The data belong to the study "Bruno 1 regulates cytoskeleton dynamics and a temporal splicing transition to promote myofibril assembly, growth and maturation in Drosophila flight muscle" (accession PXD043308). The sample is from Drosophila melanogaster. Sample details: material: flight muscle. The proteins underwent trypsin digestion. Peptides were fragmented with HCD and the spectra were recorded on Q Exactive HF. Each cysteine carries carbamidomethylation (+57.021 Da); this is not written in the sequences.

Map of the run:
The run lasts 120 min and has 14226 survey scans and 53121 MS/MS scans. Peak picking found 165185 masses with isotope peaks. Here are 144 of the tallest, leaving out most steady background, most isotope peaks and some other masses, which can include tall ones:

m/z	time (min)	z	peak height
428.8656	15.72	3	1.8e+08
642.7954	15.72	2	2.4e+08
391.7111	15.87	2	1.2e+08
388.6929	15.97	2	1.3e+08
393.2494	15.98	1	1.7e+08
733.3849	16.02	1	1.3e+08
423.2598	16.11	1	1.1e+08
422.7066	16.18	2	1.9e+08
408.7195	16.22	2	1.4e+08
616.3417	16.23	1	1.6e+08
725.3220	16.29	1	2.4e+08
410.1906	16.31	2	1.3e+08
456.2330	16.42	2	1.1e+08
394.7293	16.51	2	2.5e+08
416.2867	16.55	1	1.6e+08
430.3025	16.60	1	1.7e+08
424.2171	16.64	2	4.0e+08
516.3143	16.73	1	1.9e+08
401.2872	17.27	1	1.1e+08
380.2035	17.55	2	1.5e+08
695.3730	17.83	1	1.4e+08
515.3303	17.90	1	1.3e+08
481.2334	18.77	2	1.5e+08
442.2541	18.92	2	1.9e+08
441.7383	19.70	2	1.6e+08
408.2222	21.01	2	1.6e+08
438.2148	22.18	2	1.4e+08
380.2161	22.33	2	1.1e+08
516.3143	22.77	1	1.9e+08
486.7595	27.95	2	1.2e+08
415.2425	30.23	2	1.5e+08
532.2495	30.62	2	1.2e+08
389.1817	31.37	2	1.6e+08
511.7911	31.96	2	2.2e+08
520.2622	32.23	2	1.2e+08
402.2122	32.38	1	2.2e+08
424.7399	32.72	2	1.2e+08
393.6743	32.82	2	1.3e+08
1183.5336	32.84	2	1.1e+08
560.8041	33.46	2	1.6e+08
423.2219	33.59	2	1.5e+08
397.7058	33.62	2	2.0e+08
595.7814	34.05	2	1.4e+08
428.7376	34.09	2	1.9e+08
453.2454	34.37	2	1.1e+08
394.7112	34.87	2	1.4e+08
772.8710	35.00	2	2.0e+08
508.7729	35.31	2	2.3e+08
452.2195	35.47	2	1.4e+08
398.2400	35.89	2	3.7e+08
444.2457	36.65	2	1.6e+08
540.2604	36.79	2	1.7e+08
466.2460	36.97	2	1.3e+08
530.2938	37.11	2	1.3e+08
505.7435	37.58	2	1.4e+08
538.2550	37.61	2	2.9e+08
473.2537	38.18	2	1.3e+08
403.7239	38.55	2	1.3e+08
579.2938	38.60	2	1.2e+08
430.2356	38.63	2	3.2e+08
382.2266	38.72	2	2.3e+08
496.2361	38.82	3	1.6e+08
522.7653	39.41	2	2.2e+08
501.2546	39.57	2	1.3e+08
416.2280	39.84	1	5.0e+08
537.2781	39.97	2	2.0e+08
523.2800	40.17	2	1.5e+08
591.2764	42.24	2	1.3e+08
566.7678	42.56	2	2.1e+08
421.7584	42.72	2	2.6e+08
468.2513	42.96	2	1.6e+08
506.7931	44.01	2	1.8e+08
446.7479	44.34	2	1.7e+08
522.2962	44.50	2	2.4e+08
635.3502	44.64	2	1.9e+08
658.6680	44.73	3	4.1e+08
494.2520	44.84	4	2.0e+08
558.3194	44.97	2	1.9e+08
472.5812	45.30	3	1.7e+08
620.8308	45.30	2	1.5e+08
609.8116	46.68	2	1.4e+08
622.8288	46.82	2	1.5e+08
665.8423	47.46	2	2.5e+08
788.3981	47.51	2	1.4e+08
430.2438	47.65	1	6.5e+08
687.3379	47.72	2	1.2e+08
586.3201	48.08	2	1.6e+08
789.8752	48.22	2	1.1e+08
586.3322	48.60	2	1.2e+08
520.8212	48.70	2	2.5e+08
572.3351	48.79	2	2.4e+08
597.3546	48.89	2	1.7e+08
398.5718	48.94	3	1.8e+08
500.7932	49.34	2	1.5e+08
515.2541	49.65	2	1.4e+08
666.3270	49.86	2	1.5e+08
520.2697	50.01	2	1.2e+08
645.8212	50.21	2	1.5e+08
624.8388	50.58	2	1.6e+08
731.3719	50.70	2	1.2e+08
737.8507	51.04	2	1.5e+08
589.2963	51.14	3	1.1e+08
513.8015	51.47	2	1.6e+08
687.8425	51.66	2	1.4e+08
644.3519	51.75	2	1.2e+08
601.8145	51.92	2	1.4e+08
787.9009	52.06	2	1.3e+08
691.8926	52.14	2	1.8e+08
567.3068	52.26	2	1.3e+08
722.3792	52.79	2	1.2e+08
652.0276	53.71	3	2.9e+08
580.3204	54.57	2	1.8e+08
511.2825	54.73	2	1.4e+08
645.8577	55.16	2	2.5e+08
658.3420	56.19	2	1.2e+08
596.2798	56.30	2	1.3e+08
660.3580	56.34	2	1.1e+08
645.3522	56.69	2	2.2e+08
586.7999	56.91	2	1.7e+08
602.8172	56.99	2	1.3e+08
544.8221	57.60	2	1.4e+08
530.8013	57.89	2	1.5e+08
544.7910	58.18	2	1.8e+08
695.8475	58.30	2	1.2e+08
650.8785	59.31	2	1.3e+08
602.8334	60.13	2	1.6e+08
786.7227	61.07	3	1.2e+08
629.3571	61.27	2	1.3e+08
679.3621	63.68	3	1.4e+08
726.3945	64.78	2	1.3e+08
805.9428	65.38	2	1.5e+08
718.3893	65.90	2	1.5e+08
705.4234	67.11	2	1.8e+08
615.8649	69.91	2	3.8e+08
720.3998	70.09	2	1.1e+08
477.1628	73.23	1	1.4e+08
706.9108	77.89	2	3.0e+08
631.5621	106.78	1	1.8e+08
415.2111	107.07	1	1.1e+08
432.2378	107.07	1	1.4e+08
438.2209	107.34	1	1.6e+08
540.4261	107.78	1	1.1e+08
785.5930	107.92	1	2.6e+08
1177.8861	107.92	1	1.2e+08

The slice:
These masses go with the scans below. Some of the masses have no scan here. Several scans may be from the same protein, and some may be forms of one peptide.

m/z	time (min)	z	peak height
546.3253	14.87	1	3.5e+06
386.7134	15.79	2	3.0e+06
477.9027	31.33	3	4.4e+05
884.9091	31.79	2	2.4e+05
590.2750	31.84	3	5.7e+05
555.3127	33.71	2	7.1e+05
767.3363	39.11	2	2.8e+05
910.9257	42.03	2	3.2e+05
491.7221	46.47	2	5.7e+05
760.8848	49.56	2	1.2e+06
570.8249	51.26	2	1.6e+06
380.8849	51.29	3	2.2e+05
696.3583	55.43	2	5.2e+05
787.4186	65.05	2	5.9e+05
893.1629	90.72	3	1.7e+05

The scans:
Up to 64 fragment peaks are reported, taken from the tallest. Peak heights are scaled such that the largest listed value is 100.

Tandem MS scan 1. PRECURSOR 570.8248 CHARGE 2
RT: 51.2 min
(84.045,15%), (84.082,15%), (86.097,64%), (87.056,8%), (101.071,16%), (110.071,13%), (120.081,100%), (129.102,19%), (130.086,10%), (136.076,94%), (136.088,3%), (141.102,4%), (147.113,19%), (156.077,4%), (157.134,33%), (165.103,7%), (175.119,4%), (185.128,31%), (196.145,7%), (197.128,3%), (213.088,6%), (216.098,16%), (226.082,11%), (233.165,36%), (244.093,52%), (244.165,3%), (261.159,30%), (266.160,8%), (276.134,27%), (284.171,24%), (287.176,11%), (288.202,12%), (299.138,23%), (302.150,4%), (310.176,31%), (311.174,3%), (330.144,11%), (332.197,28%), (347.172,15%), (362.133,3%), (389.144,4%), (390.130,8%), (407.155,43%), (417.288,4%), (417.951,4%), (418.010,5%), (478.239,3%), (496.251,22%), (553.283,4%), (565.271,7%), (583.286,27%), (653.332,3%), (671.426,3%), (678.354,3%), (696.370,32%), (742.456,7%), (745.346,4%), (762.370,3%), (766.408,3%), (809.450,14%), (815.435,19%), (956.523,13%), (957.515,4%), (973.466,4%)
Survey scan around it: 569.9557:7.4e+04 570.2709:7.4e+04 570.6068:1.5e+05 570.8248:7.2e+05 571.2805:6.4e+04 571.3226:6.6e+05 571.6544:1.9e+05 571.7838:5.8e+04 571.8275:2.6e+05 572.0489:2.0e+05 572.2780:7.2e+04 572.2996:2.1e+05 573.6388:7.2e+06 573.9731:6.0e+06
Ranking: {"ALFIISPDHK": "99%"}
From: 1-Cys peroxiredoxin (Prx6c, Q9GPQ0)
Fragment ions: immonium K-17 at 84.082, immonium L/I at 86.097, immonium H at 110.071, immonium F at 120.081, y1-18 at 129.102, y1-17 at 130.086, y1 at 147.113, a2 at 157.134, b2 at 185.128, internal PD at 213.088, internal LF-28 at 233.165, internal LF at 261.159, y2-18 at 266.160, y2 at 284.171, b3 at 332.197, y4-18 at 478.239, y4 at 496.251, y5-18 at 565.271, y5 at 583.286, y6-18 at 678.354, y6 at 696.370, b7 at 742.456, y7 at 809.450, y8 at 956.523

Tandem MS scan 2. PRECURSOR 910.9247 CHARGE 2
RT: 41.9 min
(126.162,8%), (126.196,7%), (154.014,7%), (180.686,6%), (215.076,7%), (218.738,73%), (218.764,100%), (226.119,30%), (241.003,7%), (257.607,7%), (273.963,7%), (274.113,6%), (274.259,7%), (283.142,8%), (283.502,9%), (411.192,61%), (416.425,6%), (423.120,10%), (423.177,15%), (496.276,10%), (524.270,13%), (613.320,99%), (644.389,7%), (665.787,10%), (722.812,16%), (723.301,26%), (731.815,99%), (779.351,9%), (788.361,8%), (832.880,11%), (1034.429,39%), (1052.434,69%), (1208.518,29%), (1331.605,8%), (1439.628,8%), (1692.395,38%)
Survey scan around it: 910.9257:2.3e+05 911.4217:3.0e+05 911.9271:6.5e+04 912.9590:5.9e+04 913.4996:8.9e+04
Ranking: {"GVPQGGTTNHDGSPPTDIA": "60%"}
From: GEO07775p1 (Dmel\CG11562, Q9VPN3), if the peptide is right
Fragment ions: y6 at 613.320, y17(2+) at 832.880, b13 at 1208.518, y15 at 1439.628

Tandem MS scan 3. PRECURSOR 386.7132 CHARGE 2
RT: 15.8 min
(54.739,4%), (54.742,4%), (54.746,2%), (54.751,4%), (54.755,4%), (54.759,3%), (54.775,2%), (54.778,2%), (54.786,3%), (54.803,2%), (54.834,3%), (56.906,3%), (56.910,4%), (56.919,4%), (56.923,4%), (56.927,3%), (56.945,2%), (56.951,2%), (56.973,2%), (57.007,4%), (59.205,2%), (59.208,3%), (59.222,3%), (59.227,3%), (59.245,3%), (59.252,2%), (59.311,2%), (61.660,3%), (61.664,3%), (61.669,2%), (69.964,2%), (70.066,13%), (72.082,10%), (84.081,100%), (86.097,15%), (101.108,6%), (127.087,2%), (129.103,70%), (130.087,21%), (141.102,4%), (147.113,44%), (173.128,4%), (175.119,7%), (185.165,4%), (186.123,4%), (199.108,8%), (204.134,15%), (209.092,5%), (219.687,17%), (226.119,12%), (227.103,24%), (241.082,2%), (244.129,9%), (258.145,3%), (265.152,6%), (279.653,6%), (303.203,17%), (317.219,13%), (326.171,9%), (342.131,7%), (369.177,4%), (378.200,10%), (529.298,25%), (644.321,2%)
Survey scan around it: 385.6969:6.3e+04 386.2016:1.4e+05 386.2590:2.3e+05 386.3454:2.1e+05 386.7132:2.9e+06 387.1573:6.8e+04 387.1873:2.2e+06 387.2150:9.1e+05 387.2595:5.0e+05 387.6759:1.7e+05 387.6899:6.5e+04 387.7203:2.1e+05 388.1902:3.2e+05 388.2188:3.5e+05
Ranking: {"KDPEVGK": "99%"}
From: 1-Cys peroxiredoxin (Prx6c, Q9GPQ0)
Fragment ions: immonium P at 70.066, immonium V at 72.082, immonium K-17 at 84.081, a1 at 101.108, y1-18 at 129.103, y1-17 at 130.087, y1 at 147.113, y2-18 at 186.123, y2 at 204.134, b2-18 at 226.119, b2-17 at 227.103, b2 at 244.129, y5(2+) at 265.152, y3 at 303.203, internal PEV at 326.171, internal DPE at 342.131, p-17(2+) at 378.200, y5 at 529.298, y6 at 644.321

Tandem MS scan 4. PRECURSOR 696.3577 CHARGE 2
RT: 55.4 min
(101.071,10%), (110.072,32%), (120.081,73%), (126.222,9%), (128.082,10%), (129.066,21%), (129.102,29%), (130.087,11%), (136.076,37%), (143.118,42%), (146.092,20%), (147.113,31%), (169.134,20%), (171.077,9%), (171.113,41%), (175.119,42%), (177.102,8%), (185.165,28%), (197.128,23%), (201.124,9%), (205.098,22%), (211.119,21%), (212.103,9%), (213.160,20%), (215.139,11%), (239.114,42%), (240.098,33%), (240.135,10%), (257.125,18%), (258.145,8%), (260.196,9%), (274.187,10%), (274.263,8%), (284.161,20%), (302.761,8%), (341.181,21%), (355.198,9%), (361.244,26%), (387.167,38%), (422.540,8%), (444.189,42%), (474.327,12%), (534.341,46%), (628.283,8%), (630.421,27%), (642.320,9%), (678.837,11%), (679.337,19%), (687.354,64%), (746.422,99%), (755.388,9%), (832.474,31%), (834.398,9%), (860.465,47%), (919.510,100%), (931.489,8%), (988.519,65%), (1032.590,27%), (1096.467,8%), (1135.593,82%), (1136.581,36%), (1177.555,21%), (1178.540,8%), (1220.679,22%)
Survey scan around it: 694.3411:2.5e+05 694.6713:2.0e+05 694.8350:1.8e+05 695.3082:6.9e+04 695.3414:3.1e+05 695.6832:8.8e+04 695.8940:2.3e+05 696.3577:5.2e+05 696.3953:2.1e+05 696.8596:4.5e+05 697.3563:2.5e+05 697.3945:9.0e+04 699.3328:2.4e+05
Ranking: {"QQFGANPDFIVR": "99%"}
From: GH11113p (Galk, Q95U34)
Fragment ions: a1 at 101.071, immonium F at 120.081, internal GA at 129.066, y1 at 175.119, internal FG-28 at 177.102, internal IV-28 at 185.165, internal FG at 205.098, internal NP at 212.103, internal IV at 213.160, b2-18 at 239.114, b2-17 at 240.098, b2 at 257.125, y2 at 274.187, b3-17 at 387.167, b4-17 at 444.189, y4 at 534.341, b6-18 at 628.283, p-18(2+) at 687.354, y6 at 746.422, y7 at 860.465, y8 at 931.489, y9 at 988.519, y10 at 1135.593
Looks chimeric with: VASTLSSDGVLTIK/2 at m/z 695.89, with y1 at 147.113, b2 at 171.113, b3 at 258.145, y2 at 260.196, y3 at 361.244, y4 at 474.327, y6 at 630.421, y8 at 832.474, y9 at 919.510, y10 at 1032.590, y12 at 1220.679

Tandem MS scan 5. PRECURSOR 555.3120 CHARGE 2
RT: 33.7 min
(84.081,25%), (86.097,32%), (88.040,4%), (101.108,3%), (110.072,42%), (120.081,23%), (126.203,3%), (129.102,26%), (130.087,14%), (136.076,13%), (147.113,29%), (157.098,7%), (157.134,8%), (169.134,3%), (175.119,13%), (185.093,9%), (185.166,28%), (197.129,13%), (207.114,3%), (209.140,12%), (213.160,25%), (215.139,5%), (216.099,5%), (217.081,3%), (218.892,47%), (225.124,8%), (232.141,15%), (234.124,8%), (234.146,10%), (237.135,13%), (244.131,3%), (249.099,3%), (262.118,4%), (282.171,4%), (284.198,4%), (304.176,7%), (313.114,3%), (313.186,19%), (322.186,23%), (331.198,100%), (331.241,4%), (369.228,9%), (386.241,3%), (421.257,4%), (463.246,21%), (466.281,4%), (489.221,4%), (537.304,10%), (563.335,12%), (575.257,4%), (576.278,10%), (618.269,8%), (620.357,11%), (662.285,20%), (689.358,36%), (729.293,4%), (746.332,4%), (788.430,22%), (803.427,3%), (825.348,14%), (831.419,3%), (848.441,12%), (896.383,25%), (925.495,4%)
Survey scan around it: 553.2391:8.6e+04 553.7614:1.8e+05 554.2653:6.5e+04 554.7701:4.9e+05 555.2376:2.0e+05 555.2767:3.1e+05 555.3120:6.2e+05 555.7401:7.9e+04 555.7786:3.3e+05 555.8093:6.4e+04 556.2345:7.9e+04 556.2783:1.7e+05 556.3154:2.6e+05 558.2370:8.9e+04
Ranking: {"ALHVIQESGR": "90%"}
From: GH11113p (Galk, Q95U34)
Fragment ions: immonium L/I at 86.097, immonium H at 110.072, a2 at 157.134, y1 at 175.119, y2 at 232.141, b3-18 at 304.176, b3 at 322.186, b4 at 421.257, y8(2+) at 463.246, y5 at 576.278, y6 at 689.358, y7 at 788.430, y8 at 925.495
Looks chimeric with: NFNNGPPPPR/2 at m/z 555.28, with b2 at 262.118, y3 at 369.228, y4 at 466.281, y5 at 563.335, y6 at 620.357, y8 at 848.441

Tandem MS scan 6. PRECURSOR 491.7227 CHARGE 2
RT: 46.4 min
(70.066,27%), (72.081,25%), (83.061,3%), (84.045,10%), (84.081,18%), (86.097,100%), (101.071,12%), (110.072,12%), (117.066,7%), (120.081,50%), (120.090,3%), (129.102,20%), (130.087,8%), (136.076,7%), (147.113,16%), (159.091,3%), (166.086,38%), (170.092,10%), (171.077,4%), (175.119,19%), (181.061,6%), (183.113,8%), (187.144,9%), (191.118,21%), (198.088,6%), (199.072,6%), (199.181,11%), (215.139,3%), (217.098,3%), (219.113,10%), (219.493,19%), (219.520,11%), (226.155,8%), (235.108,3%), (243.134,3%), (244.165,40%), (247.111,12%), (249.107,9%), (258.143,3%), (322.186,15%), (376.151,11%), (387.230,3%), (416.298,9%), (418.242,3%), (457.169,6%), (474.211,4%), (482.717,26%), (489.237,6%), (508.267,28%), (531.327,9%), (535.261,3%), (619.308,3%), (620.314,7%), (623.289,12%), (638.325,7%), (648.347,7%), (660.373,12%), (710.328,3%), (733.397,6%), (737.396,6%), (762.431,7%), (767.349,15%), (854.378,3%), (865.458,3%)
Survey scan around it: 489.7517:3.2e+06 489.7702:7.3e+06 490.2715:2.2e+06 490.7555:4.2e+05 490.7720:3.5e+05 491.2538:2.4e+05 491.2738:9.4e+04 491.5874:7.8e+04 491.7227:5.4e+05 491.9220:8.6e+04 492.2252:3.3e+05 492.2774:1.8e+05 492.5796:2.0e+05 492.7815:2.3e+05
Ranking: {"QSGSDWFR": "99%"}
From: Ubiquitin-fold modifier-conjugating enzyme 1 (Ufc1, Q7K1Z5)
Fragment ions: immonium Q-17 at 84.045, a1 at 101.071, immonium F at 120.081, immonium W at 159.091, y1 at 175.119, b2-18 at 198.088, b2-17 at 199.072, y2 at 322.186, b5-18 at 457.169, p-18(2+) at 482.717, y3 at 508.267, y4 at 623.289, y5 at 710.328, y6 at 767.349, y7 at 854.378

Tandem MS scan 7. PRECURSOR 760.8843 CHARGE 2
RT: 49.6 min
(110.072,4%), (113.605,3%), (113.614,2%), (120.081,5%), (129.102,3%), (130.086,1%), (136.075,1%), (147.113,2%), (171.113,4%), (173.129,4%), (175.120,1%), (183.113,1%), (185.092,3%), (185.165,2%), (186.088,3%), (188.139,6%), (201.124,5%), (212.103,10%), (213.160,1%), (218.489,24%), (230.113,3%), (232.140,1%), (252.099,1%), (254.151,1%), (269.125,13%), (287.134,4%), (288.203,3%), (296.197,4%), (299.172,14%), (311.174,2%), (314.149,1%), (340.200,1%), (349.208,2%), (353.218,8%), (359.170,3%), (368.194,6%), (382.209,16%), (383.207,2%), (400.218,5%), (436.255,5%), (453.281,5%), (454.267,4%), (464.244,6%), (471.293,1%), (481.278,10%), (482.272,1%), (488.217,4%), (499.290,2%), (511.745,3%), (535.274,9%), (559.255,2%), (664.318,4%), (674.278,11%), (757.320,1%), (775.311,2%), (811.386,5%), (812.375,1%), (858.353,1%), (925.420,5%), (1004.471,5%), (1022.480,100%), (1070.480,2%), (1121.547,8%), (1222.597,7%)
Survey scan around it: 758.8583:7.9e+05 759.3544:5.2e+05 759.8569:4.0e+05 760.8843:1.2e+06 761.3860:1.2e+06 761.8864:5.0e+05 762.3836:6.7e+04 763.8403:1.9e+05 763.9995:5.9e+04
Ranking: {"LGQTVPNFEADTTK": "99%"}
From: 1-Cys peroxiredoxin (Prx6c, Q9GPQ0)
Fragment ions: immonium F at 120.081, y1-18 at 129.102, y1-17 at 130.086, y1 at 147.113, b2 at 171.113, internal TV-28 at 173.129, internal TV-18 at 183.113, internal GQ at 186.088, internal TV at 201.124, internal PN at 212.103, internal QT at 230.113, internal GQT-18 at 269.125, internal GQT at 287.134, b3 at 299.172, internal VPN at 311.174, y3 at 349.208, internal PNF at 359.170, b4-18 at 382.209, b4 at 400.218, a5 at 471.293, b5-18 at 481.278, internal PNFE at 488.217, b5 at 499.290, y9(2+) at 511.745, y5 at 535.274, internal PNFEA at 559.255, y6 at 664.318, internal PNFEAD at 674.278, y7 at 811.386, y8 at 925.420, y9-18 at 1004.471, y9 at 1022.480, y10 at 1121.547, y11 at 1222.597

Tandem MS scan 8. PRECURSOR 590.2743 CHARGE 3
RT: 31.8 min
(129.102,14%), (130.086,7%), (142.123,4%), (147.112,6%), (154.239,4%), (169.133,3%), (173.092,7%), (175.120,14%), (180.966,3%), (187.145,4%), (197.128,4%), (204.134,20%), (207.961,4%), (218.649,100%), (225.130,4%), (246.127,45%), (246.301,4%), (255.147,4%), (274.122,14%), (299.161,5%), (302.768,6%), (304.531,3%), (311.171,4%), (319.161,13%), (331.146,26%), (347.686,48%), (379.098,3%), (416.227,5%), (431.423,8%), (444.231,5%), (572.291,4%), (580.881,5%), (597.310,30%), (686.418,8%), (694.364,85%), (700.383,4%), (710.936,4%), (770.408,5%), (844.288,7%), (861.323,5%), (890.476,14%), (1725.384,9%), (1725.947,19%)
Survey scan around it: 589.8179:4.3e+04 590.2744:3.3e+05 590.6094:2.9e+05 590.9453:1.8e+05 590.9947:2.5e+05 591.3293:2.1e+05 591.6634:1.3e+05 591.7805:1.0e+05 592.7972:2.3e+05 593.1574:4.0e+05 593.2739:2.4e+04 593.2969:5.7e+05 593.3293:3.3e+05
Ranking: {"EASSNSSDTPVPPSTHR": "90%"}
From: GEO07775p1 (Dmel\CG11562, Q9VPN3)
Fragment ions: a2 at 173.092, y1 at 175.120, y5(2+) at 299.161, y6(2+) at 347.686, y5 at 597.310, y6 at 694.364, b9-18 at 861.323, y8 at 890.476

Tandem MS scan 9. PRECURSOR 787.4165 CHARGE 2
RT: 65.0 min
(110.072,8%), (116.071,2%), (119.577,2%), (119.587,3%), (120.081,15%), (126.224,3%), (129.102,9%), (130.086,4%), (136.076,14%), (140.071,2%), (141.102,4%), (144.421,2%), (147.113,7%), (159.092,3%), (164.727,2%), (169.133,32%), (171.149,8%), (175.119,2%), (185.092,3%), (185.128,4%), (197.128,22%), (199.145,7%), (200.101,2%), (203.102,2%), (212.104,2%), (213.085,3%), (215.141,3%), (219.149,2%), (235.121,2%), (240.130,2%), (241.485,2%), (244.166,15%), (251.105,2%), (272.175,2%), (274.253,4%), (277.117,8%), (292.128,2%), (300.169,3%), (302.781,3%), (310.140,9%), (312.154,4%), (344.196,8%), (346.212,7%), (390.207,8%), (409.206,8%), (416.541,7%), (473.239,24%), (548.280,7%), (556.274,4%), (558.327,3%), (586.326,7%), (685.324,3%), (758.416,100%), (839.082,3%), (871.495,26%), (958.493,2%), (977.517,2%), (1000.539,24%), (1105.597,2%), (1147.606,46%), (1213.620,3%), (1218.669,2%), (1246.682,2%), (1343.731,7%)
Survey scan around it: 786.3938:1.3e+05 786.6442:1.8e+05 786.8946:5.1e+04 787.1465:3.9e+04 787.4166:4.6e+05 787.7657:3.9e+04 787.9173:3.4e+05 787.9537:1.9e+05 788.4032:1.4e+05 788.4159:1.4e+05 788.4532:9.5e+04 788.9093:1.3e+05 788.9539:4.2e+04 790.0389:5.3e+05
Ranking: {"ETPVFELPLSASAGR": "99%"}
From: Beta-galactosidase (Ect3, Q9VGE7)
Fragment ions: immonium F at 120.081, internal PV-28 at 169.133, y1 at 175.119, internal PV at 197.128, a2 at 203.102, b2-18 at 213.085, internal FE at 277.117, b3-18 at 310.140, internal PVF at 344.196, y4 at 390.207, b4-18 at 409.206, internal PVFE at 473.239, y6 at 548.280, b5-18 at 556.274, internal PVFEL at 586.326, b6-18 at 685.324, y8 at 758.416, y9 at 871.495, y10 at 1000.539, y11 at 1147.606, y12 at 1246.682, y13 at 1343.731

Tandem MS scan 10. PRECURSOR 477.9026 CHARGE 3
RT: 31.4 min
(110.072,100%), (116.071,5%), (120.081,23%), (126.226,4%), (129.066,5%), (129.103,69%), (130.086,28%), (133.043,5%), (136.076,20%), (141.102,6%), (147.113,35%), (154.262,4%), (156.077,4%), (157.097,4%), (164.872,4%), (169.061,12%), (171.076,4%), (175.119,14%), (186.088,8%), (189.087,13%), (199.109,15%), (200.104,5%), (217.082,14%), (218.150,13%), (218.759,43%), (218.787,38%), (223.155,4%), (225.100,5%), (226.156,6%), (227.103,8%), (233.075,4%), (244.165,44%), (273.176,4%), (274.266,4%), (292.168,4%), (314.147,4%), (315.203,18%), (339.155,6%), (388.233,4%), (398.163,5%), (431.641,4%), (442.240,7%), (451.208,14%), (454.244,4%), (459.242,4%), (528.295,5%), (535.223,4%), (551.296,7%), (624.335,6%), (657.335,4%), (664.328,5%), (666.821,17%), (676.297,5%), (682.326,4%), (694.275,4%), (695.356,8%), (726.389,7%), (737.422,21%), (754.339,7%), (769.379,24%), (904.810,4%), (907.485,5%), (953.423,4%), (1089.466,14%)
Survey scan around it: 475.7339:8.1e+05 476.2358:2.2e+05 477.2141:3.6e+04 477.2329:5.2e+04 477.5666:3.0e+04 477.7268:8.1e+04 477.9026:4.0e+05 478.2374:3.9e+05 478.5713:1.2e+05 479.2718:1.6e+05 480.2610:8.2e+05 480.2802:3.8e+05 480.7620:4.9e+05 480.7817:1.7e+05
Ranking: {"VGCAHHIEFHPK": "99%"}
From: GH11113p (Galk, Q95U34)
Fragment ions: immonium H at 110.072, immonium F at 120.081, a2 at 129.103, y1-17 at 130.086, immonium C(cam) at 133.043, y1 at 147.113, b2 at 157.097, y2-18 at 226.156, y2 at 244.165, y7(2+) at 454.244, y4 at 528.295, y5 at 657.335, y11(2+) at 666.821, y7 at 907.485

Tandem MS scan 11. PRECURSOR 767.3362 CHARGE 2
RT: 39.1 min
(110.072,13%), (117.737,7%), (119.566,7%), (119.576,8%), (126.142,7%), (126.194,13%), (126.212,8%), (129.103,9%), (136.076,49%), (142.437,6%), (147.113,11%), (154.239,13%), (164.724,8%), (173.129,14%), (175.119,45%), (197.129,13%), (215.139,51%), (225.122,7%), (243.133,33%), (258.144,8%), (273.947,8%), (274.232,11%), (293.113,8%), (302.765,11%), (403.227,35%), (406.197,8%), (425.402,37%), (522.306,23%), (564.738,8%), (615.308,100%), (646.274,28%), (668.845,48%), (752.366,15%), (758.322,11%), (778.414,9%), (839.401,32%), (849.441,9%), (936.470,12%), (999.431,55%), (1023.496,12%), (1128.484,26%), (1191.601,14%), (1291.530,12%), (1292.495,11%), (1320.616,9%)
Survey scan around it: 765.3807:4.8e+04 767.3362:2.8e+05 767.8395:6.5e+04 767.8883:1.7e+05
Ranking: {"ELYECSHPDVER": "99%"}
From: GH11113p (Galk, Q95U34)
Fragment ions: immonium H at 110.072, immonium Y at 136.076, y1 at 175.119, a2 at 215.139, b2-18 at 225.122, b2 at 243.133, internal YE at 293.113, y3 at 403.227, b3 at 406.197, y9(2+) at 564.738, y5 at 615.308, y10(2+) at 646.274, y6 at 752.366, p-18(2+) at 758.322, y7 at 839.401, y8 at 999.431, y9 at 1128.484, y10 at 1291.530

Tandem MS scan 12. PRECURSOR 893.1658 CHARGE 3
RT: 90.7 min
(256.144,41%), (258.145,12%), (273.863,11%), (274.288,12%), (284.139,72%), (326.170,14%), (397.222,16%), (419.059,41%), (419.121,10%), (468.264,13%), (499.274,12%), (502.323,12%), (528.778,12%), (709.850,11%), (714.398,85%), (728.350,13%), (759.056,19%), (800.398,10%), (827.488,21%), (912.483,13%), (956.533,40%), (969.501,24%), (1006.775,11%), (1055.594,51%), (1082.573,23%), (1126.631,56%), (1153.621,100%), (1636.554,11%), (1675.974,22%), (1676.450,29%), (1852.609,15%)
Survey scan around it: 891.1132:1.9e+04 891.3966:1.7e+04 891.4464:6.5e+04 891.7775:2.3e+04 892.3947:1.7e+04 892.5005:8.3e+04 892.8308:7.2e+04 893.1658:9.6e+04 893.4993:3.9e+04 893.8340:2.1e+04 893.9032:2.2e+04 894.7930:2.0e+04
Ranking: {"FGIAHAMALGLAPWLAVEIPDLIEK via the M+2 peak": "90%"}
From: Ubiquitin-fold modifier-conjugating enzyme 1 (Ufc1, Q7K1Z5)
Fragment ions: internal PW-28 at 256.144, y2-18 at 258.145, internal PW at 284.139, internal IPD at 326.170, internal PWL at 397.222, internal LAPW at 468.264, y4 at 502.323, y6 at 714.398, b7 at 728.350, y7 at 827.488, b9 at 912.483, y8 at 956.533, b10 at 969.501, y9 at 1055.594, b11 at 1082.573, y10 at 1126.631, b12 at 1153.621

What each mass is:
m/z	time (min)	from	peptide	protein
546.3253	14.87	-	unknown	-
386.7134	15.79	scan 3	KDPEVGK	Prx6c
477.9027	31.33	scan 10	VGCAHHIEFHPK	Galk
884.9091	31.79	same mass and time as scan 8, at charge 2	EASSNSSDTPVPPSTHR	GEO07775p1 (Q9VPN3)
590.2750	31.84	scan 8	EASSNSSDTPVPPSTHR	GEO07775p1 (Q9VPN3)
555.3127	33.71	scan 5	ALHVIQESGR	Galk
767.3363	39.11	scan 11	ELYECSHPDVER	Galk
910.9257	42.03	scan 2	GVPQGGTTNHDGSPPTDIA (uncertain)	GEO07775p1 (Q9VPN3), if the peptide is right
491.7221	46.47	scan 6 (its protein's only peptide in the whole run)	QSGSDWFR	Ufc1 (rests on one peptide)
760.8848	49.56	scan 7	LGQTVPNFEADTTK	Prx6c
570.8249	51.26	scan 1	ALFIISPDHK	Prx6c
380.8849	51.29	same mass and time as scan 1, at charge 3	ALFIISPDHK	Prx6c
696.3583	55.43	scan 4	QQFGANPDFIVR	Galk
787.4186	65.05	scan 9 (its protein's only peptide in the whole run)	ETPVFELPLSASAGR	Ect3 (rests on one peptide)
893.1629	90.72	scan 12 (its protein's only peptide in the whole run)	FGIAHAMALGLAPWLAVEIPDLIEK via the M+2 peak	Ufc1 (rests on one peptide)

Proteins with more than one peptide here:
- Scans 1, 3 and 7: 3 peptides of 1-Cys peroxiredoxin (Prx6c, Q9GPQ0). These scans cover residues 3-16, 118-124 and 128-137 of its 220 residues.
- Scans 4, 5, 10 and 11: 4 peptides of GH11113p (Galk, Q95U34). These scans cover residues 43-54, 220-231, 355-364 and 400-411 of its 490 residues.
- Scans 6 and 12: 2 peptides of Ubiquitin-fold modifier-conjugating enzyme 1 (Ufc1, Q7K1Z5). These scans cover residues 48-55 and 132-156 of its 164 residues.